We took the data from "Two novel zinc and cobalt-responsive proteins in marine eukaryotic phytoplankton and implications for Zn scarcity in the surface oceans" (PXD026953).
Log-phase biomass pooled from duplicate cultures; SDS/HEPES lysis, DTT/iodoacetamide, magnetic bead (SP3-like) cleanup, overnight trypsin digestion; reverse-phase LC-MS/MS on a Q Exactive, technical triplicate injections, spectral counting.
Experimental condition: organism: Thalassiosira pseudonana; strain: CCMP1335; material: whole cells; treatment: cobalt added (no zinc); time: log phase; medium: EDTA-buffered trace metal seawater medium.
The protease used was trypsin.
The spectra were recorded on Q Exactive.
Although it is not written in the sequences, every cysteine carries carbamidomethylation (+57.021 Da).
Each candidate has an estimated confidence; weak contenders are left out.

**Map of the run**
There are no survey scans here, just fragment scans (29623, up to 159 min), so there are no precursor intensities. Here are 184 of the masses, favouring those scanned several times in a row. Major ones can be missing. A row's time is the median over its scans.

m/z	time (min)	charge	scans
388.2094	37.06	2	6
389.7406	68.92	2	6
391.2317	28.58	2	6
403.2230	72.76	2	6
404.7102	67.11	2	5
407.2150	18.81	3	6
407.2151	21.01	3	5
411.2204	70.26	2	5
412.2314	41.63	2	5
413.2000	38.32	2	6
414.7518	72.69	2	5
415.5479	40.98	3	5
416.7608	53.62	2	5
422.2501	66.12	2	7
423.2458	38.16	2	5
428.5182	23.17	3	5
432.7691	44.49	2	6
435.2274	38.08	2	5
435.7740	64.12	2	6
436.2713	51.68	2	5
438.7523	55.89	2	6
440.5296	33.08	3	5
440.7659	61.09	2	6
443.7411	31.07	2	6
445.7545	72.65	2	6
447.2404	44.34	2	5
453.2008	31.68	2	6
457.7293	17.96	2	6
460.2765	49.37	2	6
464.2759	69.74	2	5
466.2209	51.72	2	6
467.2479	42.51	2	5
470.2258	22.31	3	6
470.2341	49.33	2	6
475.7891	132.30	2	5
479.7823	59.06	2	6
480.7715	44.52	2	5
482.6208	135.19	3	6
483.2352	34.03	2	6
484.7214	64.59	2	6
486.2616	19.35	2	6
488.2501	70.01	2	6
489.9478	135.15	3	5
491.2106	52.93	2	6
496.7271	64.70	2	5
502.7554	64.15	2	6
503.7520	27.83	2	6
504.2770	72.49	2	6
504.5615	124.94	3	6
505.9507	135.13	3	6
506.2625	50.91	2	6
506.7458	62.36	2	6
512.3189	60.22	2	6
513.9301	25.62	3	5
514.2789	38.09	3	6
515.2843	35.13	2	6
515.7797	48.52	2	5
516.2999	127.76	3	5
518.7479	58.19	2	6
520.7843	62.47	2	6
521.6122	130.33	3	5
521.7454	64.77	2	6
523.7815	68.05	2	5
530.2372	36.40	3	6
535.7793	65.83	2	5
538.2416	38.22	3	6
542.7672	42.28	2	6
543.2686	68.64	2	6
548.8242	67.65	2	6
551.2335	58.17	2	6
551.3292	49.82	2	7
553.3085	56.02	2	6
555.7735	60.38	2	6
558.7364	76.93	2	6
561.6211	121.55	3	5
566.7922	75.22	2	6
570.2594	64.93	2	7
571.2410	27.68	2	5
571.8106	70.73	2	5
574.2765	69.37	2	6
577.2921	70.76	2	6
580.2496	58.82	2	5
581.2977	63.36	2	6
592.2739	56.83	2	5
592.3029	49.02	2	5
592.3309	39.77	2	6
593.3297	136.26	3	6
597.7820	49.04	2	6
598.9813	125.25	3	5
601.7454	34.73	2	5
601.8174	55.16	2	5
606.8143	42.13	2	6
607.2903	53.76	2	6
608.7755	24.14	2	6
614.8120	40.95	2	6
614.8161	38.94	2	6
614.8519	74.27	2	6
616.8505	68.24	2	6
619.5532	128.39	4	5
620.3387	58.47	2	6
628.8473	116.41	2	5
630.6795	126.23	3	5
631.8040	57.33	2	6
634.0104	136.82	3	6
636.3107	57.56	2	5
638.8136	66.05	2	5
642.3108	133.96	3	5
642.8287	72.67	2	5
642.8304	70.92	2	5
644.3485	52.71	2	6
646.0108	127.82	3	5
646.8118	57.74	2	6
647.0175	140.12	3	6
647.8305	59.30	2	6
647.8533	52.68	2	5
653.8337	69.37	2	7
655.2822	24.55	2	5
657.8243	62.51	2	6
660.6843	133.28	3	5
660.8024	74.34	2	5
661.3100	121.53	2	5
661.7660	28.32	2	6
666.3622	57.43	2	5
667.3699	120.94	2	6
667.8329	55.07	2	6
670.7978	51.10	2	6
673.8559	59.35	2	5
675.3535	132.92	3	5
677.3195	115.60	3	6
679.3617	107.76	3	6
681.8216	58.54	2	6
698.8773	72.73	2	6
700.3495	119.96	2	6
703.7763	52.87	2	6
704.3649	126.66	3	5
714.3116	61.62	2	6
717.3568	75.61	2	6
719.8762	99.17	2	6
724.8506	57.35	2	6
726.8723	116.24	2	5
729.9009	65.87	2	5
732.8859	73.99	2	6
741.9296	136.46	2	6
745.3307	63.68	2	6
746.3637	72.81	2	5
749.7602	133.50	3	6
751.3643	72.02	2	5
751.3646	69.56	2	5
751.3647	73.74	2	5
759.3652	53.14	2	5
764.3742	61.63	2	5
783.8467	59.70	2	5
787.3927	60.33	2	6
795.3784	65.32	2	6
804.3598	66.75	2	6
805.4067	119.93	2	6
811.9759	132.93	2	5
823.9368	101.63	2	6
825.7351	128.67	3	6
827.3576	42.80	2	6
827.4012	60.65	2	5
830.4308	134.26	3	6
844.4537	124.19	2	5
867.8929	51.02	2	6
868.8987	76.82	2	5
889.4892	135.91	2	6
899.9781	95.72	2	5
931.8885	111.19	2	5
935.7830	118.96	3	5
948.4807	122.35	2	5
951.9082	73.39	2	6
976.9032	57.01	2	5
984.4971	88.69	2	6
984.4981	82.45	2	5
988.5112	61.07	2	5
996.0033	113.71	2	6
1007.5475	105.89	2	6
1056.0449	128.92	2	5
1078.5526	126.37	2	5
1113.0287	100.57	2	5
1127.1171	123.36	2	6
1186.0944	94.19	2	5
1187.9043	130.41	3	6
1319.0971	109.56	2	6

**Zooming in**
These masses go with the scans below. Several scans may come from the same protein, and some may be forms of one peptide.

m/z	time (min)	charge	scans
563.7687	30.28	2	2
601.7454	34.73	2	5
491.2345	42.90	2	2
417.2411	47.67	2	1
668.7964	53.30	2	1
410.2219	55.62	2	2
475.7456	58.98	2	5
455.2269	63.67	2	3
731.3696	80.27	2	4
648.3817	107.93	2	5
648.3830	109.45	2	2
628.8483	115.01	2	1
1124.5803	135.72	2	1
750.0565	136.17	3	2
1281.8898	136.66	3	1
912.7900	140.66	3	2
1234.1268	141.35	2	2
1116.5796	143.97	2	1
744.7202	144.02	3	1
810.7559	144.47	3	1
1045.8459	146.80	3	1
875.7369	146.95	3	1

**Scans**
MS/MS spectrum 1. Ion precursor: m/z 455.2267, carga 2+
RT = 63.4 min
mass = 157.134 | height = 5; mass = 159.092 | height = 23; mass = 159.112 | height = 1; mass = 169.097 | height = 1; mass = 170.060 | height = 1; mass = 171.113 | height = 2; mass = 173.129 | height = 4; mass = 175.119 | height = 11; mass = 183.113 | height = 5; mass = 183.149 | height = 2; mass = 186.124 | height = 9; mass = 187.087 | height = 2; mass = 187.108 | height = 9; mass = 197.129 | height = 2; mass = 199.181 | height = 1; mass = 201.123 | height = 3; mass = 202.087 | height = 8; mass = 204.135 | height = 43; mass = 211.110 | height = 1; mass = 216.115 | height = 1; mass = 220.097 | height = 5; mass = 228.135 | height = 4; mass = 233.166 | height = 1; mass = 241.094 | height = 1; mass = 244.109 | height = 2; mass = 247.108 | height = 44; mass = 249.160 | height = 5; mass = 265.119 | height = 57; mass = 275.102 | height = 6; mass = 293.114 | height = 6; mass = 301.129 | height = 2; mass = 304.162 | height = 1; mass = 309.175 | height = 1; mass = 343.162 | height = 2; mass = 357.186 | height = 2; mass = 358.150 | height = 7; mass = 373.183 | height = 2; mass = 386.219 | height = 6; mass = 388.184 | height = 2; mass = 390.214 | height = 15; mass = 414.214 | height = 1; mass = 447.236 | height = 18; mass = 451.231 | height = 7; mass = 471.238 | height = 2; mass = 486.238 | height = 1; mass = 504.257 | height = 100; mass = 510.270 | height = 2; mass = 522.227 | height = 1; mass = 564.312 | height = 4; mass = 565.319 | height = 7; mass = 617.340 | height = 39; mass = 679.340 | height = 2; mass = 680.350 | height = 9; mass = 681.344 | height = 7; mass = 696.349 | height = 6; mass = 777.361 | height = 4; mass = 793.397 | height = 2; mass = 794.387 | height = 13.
Fragment annotation: 504.257 = y(5); 265.119 = a(2); 204.135 = y(2); 617.340 = y(6); 159.092 = imm(W); 447.236 = y(4); 390.214 = y(3); 186.124 = y(2)-H2O; 187.108 = y(2)-NH3; 358.150 = internal GGWG; 275.102 = b(2)-H2O; 293.114 = b(2); 228.135 = internal LGG; 244.109 = internal GW; 301.129 = internal GGW; 171.113 = internal LG; 388.184 = b(3)-H2O; 373.183 = y(3)-NH3; 414.214 = internal LGGW; 309.175 = y(6)++; 216.115 = internal GW-CO
Top candidate: EYLGGWGK (90%)
From: Acetyl-coa carboxylase (ACC, B5YMF5, Thalassiosira pseudonana)

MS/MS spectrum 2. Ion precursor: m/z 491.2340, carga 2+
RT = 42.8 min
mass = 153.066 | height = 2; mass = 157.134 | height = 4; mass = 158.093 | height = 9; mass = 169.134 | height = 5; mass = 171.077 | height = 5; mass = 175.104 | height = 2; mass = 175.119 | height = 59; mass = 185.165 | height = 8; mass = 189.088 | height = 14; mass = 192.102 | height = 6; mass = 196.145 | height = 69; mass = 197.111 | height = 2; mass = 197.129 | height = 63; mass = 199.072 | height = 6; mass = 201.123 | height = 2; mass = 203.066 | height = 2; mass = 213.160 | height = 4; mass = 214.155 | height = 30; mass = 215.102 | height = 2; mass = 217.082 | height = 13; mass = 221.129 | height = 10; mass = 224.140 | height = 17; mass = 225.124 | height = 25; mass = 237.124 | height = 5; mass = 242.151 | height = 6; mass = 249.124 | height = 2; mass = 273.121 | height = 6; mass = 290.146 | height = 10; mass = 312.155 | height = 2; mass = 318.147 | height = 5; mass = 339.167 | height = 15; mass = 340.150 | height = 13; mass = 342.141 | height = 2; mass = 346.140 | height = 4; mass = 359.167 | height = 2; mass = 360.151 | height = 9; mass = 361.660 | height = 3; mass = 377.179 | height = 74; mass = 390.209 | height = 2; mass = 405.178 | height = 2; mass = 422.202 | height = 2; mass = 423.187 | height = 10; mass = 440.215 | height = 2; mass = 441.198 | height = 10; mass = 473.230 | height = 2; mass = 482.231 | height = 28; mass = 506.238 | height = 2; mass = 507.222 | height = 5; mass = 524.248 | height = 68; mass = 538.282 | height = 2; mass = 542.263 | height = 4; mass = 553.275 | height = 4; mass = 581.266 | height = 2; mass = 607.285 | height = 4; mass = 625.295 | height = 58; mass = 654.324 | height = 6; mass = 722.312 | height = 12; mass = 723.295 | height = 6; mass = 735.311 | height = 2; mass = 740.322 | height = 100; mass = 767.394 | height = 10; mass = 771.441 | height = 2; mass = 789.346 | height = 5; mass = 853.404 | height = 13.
Fragment annotation: 740.322 = y(6); 377.179 = y(3); 524.248 = y(4); 175.119 = y(1); 625.295 = y(5); 214.155 = a(2); 482.231 = precursor-H2O++; 225.124 = b(2)-NH3; 224.140 = b(2)-H2O; 339.167 = b(3)-H2O; 189.088 = internal DT-CO; 853.404 = y(7); 340.150 = b(3)-NH3; 217.082 = internal DT; 722.312 = y(6)-H2O; 290.146 = y(2); 441.198 = b(4)-NH3; 221.129 = internal TF-CO; 360.151 = y(3)-NH3; 158.093 = y(1)-NH3; 723.295 = y(6)-NH3; 199.072 = internal DT-H2O; 242.151 = b(2); 273.121 = y(2)-NH3; 789.346 = b(7)-H2O; 507.222 = y(4)-NH3; 607.285 = y(5)-H2O; 361.660 = y(6)-H2O++; 359.167 = y(3)-H2O; 440.215 = b(4)-H2O; 506.238 = y(4)-H2O; 249.124 = internal TF; 203.066 = internal SD
Top candidate: QLDTFSDR (99%)
From: Acetyl-coa carboxylase (ACC, B5YMF5, Thalassiosira pseudonana)

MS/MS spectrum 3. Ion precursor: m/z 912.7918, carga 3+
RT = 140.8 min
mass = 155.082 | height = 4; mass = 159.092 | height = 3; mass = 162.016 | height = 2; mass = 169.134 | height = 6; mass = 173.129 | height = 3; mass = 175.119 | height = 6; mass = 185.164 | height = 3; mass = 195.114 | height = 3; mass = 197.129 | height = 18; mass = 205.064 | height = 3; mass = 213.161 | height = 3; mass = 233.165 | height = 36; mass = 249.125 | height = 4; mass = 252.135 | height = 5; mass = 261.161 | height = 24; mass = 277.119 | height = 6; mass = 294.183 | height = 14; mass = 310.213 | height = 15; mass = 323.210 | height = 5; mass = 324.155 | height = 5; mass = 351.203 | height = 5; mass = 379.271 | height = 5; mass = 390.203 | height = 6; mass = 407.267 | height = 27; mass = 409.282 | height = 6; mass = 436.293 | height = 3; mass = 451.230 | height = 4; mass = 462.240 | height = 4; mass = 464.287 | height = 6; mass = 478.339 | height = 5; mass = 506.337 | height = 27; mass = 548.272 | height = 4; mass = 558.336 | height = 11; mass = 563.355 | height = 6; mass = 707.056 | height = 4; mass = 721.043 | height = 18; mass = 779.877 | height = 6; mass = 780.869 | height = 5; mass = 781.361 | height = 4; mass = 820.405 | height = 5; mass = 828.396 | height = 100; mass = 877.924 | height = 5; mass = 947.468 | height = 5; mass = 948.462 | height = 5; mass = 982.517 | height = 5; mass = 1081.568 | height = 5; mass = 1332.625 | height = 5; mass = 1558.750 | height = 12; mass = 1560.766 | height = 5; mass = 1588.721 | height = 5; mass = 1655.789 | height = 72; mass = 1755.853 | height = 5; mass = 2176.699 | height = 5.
Fragment annotation: 828.396 = y(14)++; 1655.789 = y(14); 233.165 = a(2); 506.337 = internal PPVIV; 407.267 = internal PPVI; 261.161 = b(2); 197.129 = internal PV; 310.213 = internal PVI; 294.183 = internal PPV; 1558.750 = y(13); 558.336 = y(5); 779.877 = y(13)++; 390.203 = b(3); 409.282 = internal PVIV; 169.134 = internal PV-CO; 277.119 = internal FE; 175.119 = y(1); 947.468 = y(8); 877.924 = y(15)++; 351.203 = internal GPPV; 1332.625 = y(11); 252.135 = internal GPP; 324.155 = internal PPE; 982.517 = b(9); 155.082 = internal GP; 249.125 = internal TF; 195.114 = internal PP; 213.161 = internal VI; 185.164 = internal VI-CO
Top candidate: IFEEGPPVIVPPETFHEMELAAQR (90%)
From: Acetyl-coa carboxylase (ACC, B5YMF5, Thalassiosira pseudonana)

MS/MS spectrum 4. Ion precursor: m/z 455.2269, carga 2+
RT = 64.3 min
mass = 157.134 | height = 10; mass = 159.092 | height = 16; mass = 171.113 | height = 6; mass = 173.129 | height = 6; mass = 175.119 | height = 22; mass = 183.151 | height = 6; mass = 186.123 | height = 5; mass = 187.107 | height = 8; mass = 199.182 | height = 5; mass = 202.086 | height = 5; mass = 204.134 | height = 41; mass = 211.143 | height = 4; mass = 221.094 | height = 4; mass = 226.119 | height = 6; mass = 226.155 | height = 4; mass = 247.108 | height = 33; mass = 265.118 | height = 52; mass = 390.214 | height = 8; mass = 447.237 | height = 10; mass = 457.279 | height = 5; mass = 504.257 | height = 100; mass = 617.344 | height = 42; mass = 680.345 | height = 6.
Same precursor as scan 1. Recurring here: scan 1's y(2), y(3), y(4), y(5) and y(6).
Fragment annotation: 504.257 = y(5); 265.118 = a(2); 617.344 = y(6); 204.134 = y(2); 159.092 = imm(W); 447.237 = y(4); 390.214 = y(3); 187.107 = y(2)-NH3; 171.113 = internal LG; 186.123 = y(2)-H2O
Top candidate: EYLGGWGK (95%)
From: Acetyl-coa carboxylase (ACC, B5YMF5, Thalassiosira pseudonana)

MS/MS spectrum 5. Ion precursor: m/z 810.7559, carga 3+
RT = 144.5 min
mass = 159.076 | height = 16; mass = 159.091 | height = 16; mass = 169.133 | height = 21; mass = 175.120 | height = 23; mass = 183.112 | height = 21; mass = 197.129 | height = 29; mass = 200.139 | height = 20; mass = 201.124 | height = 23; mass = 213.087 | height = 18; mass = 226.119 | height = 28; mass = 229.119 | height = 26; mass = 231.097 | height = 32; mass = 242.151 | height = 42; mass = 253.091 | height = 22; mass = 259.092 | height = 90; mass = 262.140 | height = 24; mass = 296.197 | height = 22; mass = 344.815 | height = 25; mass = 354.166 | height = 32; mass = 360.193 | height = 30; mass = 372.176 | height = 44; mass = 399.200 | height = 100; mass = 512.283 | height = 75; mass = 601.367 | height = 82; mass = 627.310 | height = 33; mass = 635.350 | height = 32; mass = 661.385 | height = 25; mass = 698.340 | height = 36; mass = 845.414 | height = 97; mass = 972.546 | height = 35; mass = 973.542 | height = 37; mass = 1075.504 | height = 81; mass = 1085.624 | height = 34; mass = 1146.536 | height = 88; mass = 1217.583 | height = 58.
Fragment annotation: 399.200 = y(3); 845.414 = y(7); 259.092 = b(2); 1146.536 = y(10); 1075.504 = y(9); 512.283 = y(4); 1217.583 = y(11); 372.176 = b(3); 242.151 = internal LQ; 973.542 = b(8) M+1; 698.340 = y(6); 972.546 = b(8); 1085.624 = b(9); 627.310 = y(5); 231.097 = a(2); 354.166 = b(3)-H2O; 360.193 = internal PVY; 197.129 = internal PV; 229.119 = internal DL; 262.140 = y(2); 201.124 = internal DL-CO; 253.091 = internal HD; 169.133 = internal PV-CO
Top candidate: EELLKPVYLQAATEFADLHDK (99%)
From: Acetyl-coa carboxylase (ACC, B5YMF5, Thalassiosira pseudonana)

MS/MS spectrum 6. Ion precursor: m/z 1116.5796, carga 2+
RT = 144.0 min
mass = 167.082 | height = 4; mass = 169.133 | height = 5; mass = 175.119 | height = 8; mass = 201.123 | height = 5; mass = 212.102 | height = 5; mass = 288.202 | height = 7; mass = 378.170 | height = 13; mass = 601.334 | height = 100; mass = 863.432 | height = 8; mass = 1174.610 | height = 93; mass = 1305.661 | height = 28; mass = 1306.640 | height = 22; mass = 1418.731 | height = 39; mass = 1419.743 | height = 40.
Fragment annotation: 601.334 = y(5); 1174.610 = y(10); 1419.743 = y(12) M+1; 1418.731 = y(12); 1305.661 = y(11); 175.119 = y(1); 863.432 = y(7); 288.202 = y(2); 201.123 = b(2)
Top candidate: LSLDGNTILMPTIFDPSELR (90%)
From: Acetyl-coa carboxylase (ACC, B5YMF5, Thalassiosira pseudonana)

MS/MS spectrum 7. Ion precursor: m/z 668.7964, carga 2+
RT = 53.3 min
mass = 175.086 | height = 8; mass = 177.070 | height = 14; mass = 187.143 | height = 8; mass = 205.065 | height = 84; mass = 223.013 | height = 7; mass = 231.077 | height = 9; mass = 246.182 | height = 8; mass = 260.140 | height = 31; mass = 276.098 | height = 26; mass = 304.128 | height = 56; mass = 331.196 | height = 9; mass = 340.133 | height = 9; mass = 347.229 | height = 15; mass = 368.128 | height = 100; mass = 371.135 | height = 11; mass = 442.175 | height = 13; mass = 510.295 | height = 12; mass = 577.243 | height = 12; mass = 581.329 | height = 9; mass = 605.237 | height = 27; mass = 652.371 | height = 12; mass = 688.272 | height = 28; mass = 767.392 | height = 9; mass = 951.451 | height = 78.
Fragment annotation: 368.128 = b(3); 205.065 = b(2); 951.451 = y(8)-H2O; 304.128 = b(3)-CH4SO; 605.237 = b(5)-CH4SO; 347.229 = y(3); 177.070 = a(2); 510.295 = y(4); 340.133 = a(3); 246.182 = y(2)
Top candidate: M[Oxidation]GYWDASYTVK (99%)
From: Ribulose bisphosphate carboxylase large chain (A0A5Q5ADK7, Pseudo-nitzschia delicatissima)

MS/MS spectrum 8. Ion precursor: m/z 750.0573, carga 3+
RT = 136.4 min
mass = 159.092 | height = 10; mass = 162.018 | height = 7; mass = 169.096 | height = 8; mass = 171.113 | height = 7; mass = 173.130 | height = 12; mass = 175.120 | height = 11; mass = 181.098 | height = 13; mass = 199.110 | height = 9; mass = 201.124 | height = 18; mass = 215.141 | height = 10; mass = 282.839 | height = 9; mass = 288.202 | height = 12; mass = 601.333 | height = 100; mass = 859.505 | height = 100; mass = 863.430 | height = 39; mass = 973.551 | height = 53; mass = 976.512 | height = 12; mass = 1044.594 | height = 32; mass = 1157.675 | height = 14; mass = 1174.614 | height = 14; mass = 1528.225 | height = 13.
Against scan 6, this peptide measures about 16.01 Da heavier. Recurring here: scan 6's b(2), y(1), y(2), y(5), y(7) and y(10).
Fragment annotation: 601.333 = y(5); 863.430 = y(7); 201.124 = b(2); 1174.614 = y(10); 181.098 = internal PT-H2O; 288.202 = y(2); 976.512 = y(8); 173.130 = a(2); 175.120 = y(1); 215.141 = internal TI; 199.110 = internal PT; 171.113 = internal PT-CO
Top candidate: LSLDGNTILM[Oxidation]PTIFDPSELR (90%)
From: Acetyl-coa carboxylase (ACC, B5YMF5, Thalassiosira pseudonana)

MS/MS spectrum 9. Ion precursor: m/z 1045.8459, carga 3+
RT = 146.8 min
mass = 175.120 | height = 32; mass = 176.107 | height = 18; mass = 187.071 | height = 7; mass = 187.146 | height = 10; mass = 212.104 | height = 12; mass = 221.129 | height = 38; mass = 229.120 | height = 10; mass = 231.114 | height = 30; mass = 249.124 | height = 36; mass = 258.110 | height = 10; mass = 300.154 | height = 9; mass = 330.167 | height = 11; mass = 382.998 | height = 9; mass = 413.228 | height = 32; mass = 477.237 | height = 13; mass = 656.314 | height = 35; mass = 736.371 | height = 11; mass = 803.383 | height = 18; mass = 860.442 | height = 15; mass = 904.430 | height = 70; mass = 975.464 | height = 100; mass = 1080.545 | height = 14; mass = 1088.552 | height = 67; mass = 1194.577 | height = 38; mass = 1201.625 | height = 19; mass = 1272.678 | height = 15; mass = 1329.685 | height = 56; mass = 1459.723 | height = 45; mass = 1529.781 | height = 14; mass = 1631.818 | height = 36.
Fragment annotation: 975.464 = y(9); 904.430 = y(8); 1088.552 = y(10); 1329.685 = y(13); 221.129 = a(2); 249.124 = b(2); 656.314 = y(6); 413.228 = y(3); 175.120 = y(1); 231.114 = b(2)-H2O; 803.383 = y(7); 1272.678 = y(12); 1529.781 = y(15); 477.237 = b(4); 330.167 = internal TLD; 258.110 = internal AEG; 229.120 = internal LD; 187.071 = internal DA
Top candidate: FTLDGNTIDAEVTQTAEGALLATFGGETHR (90%)
From: Acetyl-coa carboxylase (ACC, B5YMF5, Thalassiosira pseudonana)

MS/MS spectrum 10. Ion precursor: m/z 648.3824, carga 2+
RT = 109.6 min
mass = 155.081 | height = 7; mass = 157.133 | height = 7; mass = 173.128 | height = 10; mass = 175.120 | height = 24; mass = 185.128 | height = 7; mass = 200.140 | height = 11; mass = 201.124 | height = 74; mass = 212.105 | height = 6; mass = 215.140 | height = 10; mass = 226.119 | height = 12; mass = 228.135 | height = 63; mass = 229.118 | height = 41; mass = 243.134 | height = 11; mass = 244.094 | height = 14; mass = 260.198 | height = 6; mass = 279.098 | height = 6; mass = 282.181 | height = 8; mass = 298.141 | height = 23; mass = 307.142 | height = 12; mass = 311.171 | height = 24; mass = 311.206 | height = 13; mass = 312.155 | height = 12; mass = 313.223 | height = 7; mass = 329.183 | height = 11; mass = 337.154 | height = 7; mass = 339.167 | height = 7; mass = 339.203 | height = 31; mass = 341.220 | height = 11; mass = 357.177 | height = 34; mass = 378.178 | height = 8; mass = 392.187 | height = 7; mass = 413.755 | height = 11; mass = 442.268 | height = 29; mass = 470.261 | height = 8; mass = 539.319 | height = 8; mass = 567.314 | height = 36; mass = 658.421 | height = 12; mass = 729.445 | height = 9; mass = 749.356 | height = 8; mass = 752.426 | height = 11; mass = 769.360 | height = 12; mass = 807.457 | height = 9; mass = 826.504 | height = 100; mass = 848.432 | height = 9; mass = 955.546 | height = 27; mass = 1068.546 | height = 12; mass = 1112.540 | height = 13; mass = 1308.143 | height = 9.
Fragment annotation: 826.504 = y(8); 228.135 = b(3); 567.314 = b(6); 339.203 = internal PAGI; 442.268 = a(5); 955.546 = y(9); 298.141 = internal EPA; 226.119 = internal PAG; 200.140 = a(3); 413.755 = y(8)++; 341.220 = b(4); 729.445 = y(7); 539.319 = a(6); 470.261 = b(5); 313.223 = a(4); 260.198 = y(2)
Top candidate: GGILEPAGIVEIK (55%); or GGILEPAGIIEVK (45%)
Different peptides fit this precursor.
From: Acetyl-coa carboxylase (ACC, B5YMF5, Thalassiosira pseudonana), if the peptide is right

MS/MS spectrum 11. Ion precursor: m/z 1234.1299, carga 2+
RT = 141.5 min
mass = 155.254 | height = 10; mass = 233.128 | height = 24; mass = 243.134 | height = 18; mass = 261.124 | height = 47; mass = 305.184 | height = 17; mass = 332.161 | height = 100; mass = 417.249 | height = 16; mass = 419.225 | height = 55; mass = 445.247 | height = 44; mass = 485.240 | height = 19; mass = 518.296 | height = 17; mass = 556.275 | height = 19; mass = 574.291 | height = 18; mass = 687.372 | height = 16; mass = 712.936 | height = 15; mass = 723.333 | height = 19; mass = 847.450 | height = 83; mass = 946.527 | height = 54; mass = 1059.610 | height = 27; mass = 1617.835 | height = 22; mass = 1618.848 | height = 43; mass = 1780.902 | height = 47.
Fragment annotation: 332.161 = internal PYA; 847.450 = y(8); 419.225 = y(4); 946.527 = y(9); 1780.902 = y(16); 261.124 = internal PY; 445.247 = internal LPYA; 1618.848 = y(15) M+1; 1059.610 = y(10); 233.128 = internal PY-CO; 1617.835 = y(15); 485.240 = b(4)-H2O; 556.275 = b(5)-H2O; 723.333 = internal PYALYD; 243.134 = b(2); 574.291 = b(5); 305.184 = y(3); 518.296 = y(5); 687.372 = b(6)
Top candidate: ELPYALYDSQEVLVTDIVNTGK (90%)
From: Limiting CO2-inducible protein B/C beta carbonyic anhydrase domain-containing protein (THAPSDRAFT_bd672, B8LE19, Thalassiosira pseudonana)

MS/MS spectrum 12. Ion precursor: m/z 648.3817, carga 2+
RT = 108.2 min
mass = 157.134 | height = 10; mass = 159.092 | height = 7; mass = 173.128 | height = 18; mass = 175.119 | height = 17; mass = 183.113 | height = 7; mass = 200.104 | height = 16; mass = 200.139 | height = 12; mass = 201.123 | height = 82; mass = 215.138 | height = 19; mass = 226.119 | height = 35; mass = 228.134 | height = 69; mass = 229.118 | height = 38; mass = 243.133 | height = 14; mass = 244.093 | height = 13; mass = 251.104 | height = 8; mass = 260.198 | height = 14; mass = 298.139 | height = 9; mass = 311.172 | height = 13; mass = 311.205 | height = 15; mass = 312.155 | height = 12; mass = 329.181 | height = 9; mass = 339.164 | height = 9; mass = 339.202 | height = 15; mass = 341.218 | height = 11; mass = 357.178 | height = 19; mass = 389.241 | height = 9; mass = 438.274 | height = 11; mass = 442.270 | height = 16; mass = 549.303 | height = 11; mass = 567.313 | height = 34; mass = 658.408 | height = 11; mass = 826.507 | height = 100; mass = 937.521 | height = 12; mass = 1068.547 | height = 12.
Fragment annotation: 826.507 = y(8); 201.123 = internal VE-CO; 228.134 = b(3); 229.118 = internal VE; 226.119 = internal PAG; 567.313 = b(6); 215.138 = internal LE-CO; 339.202 = internal PAGI; 243.133 = internal LE; 260.198 = y(2); 937.521 = y(9)-H2O; 200.139 = a(3); 341.218 = b(4); 549.303 = b(6)-H2O; 658.408 = y(6); 389.241 = y(3); 298.139 = internal EPA
Top candidate: GGILEPAGIVEIK (95%); or GGILEPAGIIEVK (5%)
Different peptides fit this precursor.
From: Acetyl-coa carboxylase (ACC, B5YMF5, Thalassiosira pseudonana)

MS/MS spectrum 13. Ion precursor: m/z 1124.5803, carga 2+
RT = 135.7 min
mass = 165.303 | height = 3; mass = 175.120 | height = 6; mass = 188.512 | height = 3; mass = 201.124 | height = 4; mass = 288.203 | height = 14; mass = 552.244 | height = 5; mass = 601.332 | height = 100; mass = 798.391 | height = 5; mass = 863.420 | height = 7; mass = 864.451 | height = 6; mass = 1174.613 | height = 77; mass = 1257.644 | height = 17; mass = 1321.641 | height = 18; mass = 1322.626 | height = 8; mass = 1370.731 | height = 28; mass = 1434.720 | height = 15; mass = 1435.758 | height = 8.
The same neutral mass as scan 8, at another charge. The peaks in common include that scan's b(2), y(1), y(2), y(5), y(7) and y(10).
Fragment annotation: 601.332 = y(5); 1174.613 = y(10); 1370.731 = y(12)-CH4SO; 1321.641 = y(11); 1257.644 = y(11)-CH4SO; 1434.720 = y(12); 288.203 = y(2); 863.420 = y(7); 175.120 = y(1); 201.124 = b(2)
Top candidate: LSLDGNTILM[Oxidation]PTIFDPSELR (90%)
From: Acetyl-coa carboxylase (ACC, B5YMF5, Thalassiosira pseudonana)

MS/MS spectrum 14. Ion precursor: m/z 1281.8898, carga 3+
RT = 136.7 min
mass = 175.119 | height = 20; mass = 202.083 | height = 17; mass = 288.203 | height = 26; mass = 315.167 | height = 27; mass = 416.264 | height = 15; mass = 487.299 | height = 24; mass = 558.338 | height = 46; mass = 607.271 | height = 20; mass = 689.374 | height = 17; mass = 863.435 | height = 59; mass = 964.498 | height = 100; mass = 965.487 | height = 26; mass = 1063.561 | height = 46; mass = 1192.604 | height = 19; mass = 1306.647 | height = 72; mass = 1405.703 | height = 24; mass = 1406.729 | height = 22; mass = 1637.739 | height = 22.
Fragment annotation: 964.498 = y(9); 1306.647 = y(12); 863.435 = y(8); 1063.561 = y(10); 558.338 = y(5); 315.167 = b(3); 288.203 = y(2); 1405.703 = y(13); 487.299 = y(4); 175.119 = y(1); 607.271 = b(5); 1192.604 = y(11); 202.083 = b(2); 689.374 = y(6); 416.264 = y(3)
Top candidate: SNLYEYGQYNGVADASDCAEACVNEVTSSMAAQLR (90%)
From: WSC domain-containing protein (THAPSDRAFT_23684, B8C6H5, Thalassiosira pseudonana)

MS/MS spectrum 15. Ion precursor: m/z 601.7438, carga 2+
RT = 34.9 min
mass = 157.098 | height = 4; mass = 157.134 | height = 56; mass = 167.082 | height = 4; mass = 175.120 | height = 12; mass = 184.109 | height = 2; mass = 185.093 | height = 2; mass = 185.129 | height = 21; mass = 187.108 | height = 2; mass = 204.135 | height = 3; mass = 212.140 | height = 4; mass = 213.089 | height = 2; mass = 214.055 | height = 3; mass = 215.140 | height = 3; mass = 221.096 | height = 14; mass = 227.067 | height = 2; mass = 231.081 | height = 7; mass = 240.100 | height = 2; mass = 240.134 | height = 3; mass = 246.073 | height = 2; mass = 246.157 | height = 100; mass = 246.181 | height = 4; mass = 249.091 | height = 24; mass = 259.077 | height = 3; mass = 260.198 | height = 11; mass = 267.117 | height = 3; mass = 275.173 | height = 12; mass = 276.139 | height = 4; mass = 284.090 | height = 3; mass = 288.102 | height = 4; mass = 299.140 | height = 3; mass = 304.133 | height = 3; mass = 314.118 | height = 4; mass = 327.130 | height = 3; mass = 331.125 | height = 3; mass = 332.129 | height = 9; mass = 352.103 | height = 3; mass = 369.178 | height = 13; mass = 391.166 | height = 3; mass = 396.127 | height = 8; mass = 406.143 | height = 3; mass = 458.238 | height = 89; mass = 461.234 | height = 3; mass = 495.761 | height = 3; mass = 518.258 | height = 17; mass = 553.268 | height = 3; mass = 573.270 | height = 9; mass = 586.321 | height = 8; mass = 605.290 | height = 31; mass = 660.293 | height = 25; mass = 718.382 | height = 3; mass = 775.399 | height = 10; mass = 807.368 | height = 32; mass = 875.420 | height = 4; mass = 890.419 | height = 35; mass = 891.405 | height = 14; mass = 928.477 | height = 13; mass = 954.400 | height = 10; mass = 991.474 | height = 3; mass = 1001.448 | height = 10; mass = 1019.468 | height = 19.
Fragment annotation: 246.157 = y(2); 458.238 = y(4); 807.368 = y(7); 660.293 = y(6); 249.091 = b(2); 221.096 = a(2); 175.120 = y(1); 954.400 = y(8); 332.129 = b(3)-CH4SO; 573.270 = y(5); 396.127 = b(3); 231.081 = b(2)-H2O; 185.093 = b(2)-CH4SO; 213.089 = internal DP
Top candidate: M[Oxidation]TM[Oxidation]FSDPDAR (99%)
From: Acetyl-coa carboxylase (ACC, B5YMF5, Thalassiosira pseudonana)

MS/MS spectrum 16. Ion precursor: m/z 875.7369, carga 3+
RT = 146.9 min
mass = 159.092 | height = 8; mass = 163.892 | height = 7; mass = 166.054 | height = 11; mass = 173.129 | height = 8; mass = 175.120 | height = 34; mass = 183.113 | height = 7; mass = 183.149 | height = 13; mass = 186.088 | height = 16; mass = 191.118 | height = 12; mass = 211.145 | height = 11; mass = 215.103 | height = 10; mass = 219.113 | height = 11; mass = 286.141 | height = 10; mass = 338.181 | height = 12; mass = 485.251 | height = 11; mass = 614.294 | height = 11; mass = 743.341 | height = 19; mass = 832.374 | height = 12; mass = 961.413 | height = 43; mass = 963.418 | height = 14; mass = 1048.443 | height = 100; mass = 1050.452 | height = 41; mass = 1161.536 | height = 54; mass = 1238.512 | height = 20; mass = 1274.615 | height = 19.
Fragment annotation: 1048.443 = y(8); 1161.536 = y(9); 961.413 = y(7); 175.120 = y(1); 1238.512 = b(13); 743.341 = y(5); 1274.615 = y(10); 963.418 = b(10)-H2O; 191.118 = a(2); 338.181 = y(2); 614.294 = y(4); 485.251 = y(3); 219.113 = b(2)
Top candidate: AFDSVTDSTGAADLLISSMEEFYR (90%)
From: Acetyl-coa carboxylase (ACC, B5YMF5, Thalassiosira pseudonana)

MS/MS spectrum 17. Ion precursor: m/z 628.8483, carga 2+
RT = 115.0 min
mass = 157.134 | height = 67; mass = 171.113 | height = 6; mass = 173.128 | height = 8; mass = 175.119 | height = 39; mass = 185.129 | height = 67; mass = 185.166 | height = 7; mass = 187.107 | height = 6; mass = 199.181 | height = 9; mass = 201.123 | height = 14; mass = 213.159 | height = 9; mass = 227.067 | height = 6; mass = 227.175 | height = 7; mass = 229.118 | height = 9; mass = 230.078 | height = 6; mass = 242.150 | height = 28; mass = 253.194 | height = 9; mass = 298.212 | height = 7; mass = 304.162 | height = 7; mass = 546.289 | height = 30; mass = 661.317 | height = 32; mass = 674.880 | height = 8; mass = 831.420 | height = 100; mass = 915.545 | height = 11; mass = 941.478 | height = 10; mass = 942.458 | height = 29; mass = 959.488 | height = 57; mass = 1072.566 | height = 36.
Fragment annotation: 831.420 = y(7); 185.129 = b(2); 157.134 = a(2); 959.488 = y(8); 175.119 = y(1); 1072.566 = y(9); 661.317 = y(5); 546.289 = y(4); 942.458 = y(8)-NH3; 242.150 = internal LQ; 201.123 = internal LD-CO; 941.478 = y(8)-H2O; 199.181 = internal LL-CO; 229.118 = internal LD; 298.212 = b(3); 227.175 = internal LL; 304.162 = y(2); 171.113 = internal GL
Top candidate: ALLQGLDELER (50%); or ALIQGLDELER (50%)
These differ only by I and L, which have the same mass.
From: Acetyl-coa carboxylase (ACC, B5YMF5, Thalassiosira pseudonana)

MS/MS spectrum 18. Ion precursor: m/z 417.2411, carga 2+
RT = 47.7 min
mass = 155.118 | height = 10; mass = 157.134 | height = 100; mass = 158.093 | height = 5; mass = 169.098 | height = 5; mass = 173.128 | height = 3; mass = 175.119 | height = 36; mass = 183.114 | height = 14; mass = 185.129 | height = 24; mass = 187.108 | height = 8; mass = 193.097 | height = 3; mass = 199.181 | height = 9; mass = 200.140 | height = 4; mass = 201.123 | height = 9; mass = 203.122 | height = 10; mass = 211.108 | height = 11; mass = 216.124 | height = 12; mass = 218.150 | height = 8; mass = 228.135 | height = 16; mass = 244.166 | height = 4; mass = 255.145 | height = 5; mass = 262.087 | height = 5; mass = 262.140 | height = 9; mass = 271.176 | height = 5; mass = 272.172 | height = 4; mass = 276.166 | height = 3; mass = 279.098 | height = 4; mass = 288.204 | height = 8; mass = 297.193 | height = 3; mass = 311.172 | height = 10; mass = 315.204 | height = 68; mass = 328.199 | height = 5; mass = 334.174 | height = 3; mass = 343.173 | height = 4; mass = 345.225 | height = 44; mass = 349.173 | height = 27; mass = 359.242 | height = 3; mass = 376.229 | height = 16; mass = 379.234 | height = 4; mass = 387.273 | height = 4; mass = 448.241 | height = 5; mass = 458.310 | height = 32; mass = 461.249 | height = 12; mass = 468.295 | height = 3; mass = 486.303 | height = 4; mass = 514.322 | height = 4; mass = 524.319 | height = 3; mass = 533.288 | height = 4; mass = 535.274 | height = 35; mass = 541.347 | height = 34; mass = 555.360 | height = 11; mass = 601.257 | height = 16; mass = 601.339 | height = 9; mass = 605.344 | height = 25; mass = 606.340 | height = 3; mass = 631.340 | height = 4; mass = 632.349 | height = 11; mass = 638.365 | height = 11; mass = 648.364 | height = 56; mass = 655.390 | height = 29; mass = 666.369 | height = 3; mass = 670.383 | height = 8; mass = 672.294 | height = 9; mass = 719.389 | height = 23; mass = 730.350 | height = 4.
Fragment annotation: 345.225 = y(3); 175.119 = y(1); 541.347 = y(5)-CH4SO; 458.310 = y(4); 655.390 = y(6)-CH4SO; 605.344 = y(5); 719.389 = y(6); 228.135 = b(2); 211.108 = b(2)-NH3; 311.172 = b(3)-CH4SO; 288.204 = y(2); 271.176 = y(2)-NH3; 158.093 = y(1)-NH3; 328.199 = y(3)-NH3; 200.140 = a(2)
Top candidate: LNM[Oxidation]LGIR isolated at M+1 (99%)
From: Acetyl-coa carboxylase (ACC, B5YMF5, Thalassiosira pseudonana)

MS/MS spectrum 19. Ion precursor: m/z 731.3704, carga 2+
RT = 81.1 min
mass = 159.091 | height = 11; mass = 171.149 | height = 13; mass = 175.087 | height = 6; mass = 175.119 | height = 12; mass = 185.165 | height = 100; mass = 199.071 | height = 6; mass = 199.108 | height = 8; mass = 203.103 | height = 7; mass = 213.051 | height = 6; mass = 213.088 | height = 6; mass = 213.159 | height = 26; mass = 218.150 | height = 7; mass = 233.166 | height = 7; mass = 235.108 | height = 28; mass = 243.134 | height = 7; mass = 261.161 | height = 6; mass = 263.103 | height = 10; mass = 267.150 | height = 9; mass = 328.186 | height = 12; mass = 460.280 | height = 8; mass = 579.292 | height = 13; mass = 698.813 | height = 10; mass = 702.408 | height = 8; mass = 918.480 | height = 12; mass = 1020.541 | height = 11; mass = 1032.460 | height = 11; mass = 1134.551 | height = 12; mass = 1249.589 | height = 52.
Fragment annotation: 185.165 = a(2); 1249.589 = y(11); 213.159 = b(2); 328.186 = b(3); 1134.551 = y(10); 918.480 = y(8); 702.408 = y(6); 460.280 = y(4); 218.150 = y(2); 243.134 = internal LE
Top candidate: LVDSETDLEELAK (99%)
From: Acetyl-coa carboxylase (ACC, B5YMF5, Thalassiosira pseudonana)

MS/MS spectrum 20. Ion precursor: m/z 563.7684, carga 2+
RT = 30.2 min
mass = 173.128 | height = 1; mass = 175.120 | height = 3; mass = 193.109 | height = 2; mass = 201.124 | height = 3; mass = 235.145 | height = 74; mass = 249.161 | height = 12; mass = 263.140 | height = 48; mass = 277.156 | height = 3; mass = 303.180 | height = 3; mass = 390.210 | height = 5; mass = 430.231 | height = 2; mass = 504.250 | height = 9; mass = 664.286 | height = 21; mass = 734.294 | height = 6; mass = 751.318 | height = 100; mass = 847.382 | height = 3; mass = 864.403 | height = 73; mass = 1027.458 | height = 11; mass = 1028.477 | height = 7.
Fragment annotation: 751.318 = y(7); 235.145 = a(2); 864.403 = y(8); 263.140 = b(2); 664.286 = y(6); 249.161 = internal YI-CO; 1027.458 = y(9); 504.250 = y(5); 734.294 = y(7)-NH3; 390.210 = y(4); 175.120 = y(1); 303.180 = y(3); 277.156 = internal YI; 201.124 = internal IS; 847.382 = y(8)-NH3; 173.128 = internal IS-CO
Top candidate: VYISCNSGAR (99%)
From: Acetyl-coa carboxylase (ACC, B5YMF5, Thalassiosira pseudonana)

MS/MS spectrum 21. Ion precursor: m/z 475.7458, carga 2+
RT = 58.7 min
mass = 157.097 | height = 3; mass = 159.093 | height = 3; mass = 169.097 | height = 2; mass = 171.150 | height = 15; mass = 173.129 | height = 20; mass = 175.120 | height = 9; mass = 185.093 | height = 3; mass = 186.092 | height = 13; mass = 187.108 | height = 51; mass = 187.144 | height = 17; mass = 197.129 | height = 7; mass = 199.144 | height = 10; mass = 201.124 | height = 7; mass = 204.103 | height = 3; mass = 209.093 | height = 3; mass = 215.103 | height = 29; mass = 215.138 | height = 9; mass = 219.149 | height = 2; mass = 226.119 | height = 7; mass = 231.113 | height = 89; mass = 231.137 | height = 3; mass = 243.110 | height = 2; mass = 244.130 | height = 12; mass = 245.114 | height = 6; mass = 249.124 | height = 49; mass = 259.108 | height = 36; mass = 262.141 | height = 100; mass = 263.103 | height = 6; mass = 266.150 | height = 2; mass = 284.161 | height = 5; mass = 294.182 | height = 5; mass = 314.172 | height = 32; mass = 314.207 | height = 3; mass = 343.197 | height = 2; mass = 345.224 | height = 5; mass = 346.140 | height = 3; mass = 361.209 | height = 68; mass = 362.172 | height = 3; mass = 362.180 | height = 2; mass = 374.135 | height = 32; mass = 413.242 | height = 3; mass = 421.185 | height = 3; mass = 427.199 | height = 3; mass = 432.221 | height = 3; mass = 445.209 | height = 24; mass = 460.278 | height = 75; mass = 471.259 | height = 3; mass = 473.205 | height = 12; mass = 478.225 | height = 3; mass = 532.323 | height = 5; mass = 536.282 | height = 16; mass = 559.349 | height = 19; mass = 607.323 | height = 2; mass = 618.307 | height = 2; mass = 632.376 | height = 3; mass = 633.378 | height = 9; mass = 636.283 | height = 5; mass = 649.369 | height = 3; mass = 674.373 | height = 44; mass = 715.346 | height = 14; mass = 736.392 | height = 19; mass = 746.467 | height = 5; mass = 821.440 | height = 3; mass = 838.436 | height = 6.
Fragment annotation: 262.141 = y(2); 460.278 = y(4); 361.209 = y(3); 187.108 = internal DV-CO; 249.124 = a(2); 674.373 = y(6); 259.108 = b(2)-H2O; 314.172 = internal DVV; 374.135 = b(3)-H2O; 215.103 = internal DV; 559.349 = y(5); 171.150 = internal VV-CO; 473.205 = b(4)-H2O; 244.130 = y(2)-H2O; 199.144 = internal VV; 245.114 = y(2)-NH3; 263.103 = internal FD; 413.242 = internal DVVV; 821.440 = y(7); 362.172 = internal FDV; 343.197 = y(3)-H2O
Top candidate: EFDVVVDK (99%)
From: Acetyl-coa carboxylase (ACC, B5YMF5, Thalassiosira pseudonana)

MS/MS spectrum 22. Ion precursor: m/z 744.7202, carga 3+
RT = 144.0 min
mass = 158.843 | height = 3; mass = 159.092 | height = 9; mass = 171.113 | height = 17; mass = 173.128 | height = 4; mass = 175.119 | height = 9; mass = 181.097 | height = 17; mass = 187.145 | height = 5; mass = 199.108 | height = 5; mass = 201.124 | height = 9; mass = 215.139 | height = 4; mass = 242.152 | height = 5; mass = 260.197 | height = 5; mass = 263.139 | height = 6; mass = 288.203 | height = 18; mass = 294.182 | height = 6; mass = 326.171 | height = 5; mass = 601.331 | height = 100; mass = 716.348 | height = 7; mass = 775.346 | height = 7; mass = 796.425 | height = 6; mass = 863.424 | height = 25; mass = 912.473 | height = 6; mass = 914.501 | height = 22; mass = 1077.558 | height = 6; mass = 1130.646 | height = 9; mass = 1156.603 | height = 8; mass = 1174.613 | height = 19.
The same neutral mass as scan 6, in a different charge state and at about the same time. The peaks in common include scan 6's b(2), y(1), y(2), y(5), y(7) and y(10).
Fragment annotation: 601.331 = y(5); 863.424 = y(7); 1174.613 = y(10); 288.203 = y(2); 171.113 = internal PT-CO; 181.097 = internal PT-H2O; 175.119 = y(1); 201.124 = b(2); 1156.603 = y(10)-H2O; 1077.558 = y(9); 796.425 = b(8)-H2O; 199.108 = internal PT; 187.145 = internal TI-CO; 215.139 = internal TI; 173.128 = a(2)
Top candidate: LSLDGNTILMPTIFDPSELR (90%)
From: Acetyl-coa carboxylase (ACC, B5YMF5, Thalassiosira pseudonana)

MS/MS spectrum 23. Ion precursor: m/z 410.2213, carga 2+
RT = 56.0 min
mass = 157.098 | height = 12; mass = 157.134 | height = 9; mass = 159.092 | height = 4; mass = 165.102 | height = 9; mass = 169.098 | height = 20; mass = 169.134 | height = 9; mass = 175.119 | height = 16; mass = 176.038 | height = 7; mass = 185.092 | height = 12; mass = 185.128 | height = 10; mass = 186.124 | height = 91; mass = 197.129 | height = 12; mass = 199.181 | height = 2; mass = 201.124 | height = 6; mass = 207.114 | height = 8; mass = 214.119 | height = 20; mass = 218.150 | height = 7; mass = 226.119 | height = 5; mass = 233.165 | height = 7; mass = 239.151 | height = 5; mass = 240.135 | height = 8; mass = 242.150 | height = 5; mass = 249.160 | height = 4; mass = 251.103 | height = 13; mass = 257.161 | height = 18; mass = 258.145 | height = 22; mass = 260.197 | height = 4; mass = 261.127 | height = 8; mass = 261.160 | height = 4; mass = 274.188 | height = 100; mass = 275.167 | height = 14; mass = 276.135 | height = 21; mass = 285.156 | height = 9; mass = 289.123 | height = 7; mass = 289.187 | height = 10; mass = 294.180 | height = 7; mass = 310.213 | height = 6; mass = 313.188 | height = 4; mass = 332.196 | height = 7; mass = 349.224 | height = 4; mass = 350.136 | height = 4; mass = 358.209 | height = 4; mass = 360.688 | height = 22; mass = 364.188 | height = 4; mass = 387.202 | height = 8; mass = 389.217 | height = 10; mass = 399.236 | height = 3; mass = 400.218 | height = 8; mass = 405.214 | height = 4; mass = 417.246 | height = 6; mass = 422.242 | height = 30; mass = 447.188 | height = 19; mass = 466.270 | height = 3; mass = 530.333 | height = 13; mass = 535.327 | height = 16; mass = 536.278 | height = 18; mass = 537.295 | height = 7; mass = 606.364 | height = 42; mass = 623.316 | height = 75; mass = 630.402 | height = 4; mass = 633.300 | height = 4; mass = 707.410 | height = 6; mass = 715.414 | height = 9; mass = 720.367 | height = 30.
Fragment annotation: 274.188 = y(2); 623.316 = y(5); 720.367 = y(6); 360.688 = y(6)++; 447.188 = internal PSFD; 257.161 = y(2)-NH3; 175.119 = y(1); 197.129 = b(2); 389.217 = y(3); 169.134 = a(2); 350.136 = internal SFD
Top candidate: VPSFDVR (99%)
From: Acetyl-coa carboxylase (ACC, B5YMF5, Thalassiosira pseudonana)

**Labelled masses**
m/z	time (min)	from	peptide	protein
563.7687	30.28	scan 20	VYISCNSGAR	ACC
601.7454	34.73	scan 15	M[Oxidation]TM[Oxidation]FSDPDAR	ACC
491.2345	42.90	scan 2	QLDTFSDR	ACC
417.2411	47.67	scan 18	LNM[Oxidation]LGIR isolated at M+1	ACC
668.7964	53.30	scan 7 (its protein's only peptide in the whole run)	M[Oxidation]GYWDASYTVK	Ribulose bisphosphate carboxylase large chain (A0A5Q5ADK7) (rests on one peptide)
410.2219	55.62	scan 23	VPSFDVR	ACC
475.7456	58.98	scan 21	EFDVVVDK	ACC
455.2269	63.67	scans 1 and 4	EYLGGWGK	ACC
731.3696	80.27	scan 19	LVDSETDLEELAK	ACC
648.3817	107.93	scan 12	GGILEPAGIVEIK	ACC
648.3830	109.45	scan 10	GGILEPAGIVEIK (uncertain)	ACC, if the peptide is right
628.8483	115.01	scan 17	ALLQGLDELER (I or L uncertain)	ACC
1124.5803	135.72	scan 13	LSLDGNTILM[Oxidation]PTIFDPSELR	ACC
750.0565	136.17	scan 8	LSLDGNTILM[Oxidation]PTIFDPSELR	ACC
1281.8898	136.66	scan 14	SNLYEYGQYNGVADASDCAEACVNEVTSSMAAQLR	WSC domain-containing protein (B8C6H5)
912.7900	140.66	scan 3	IFEEGPPVIVPPETFHEMELAAQR	ACC
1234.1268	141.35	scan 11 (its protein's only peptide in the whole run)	ELPYALYDSQEVLVTDIVNTGK	Limiting CO2-inducible protein B/C beta carbonyic anhydrase domain-containing protein (B8LE19) (rests on one peptide)
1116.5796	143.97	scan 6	LSLDGNTILMPTIFDPSELR	ACC
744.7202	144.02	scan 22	LSLDGNTILMPTIFDPSELR	ACC
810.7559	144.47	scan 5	EELLKPVYLQAATEFADLHDK	ACC
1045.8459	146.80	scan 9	FTLDGNTIDAEVTQTAEGALLATFGGETHR	ACC
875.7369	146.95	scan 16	AFDSVTDSTGAADLLISSMEEFYR	ACC

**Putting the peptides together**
- Scans 1, 2, 3, 4, 5, 6, 8, 9, 12, 13, 15, 16, 17, 18, 19, 20, 21, 22 and 23: 15 peptides of Acetyl-coa carboxylase (ACC, B5YMF5, Thalassiosira pseudonana). These scans cover residues 368-391, 678-707, 719-738, 852-875, 926-933, 973-979, 987-999, 1136-1142, 1242-1252, 1286-1293, 1515-1524, 1751-1758, 1894-1916 and 1962-1982 of its 2088 residues. Scan 10 may belong here too.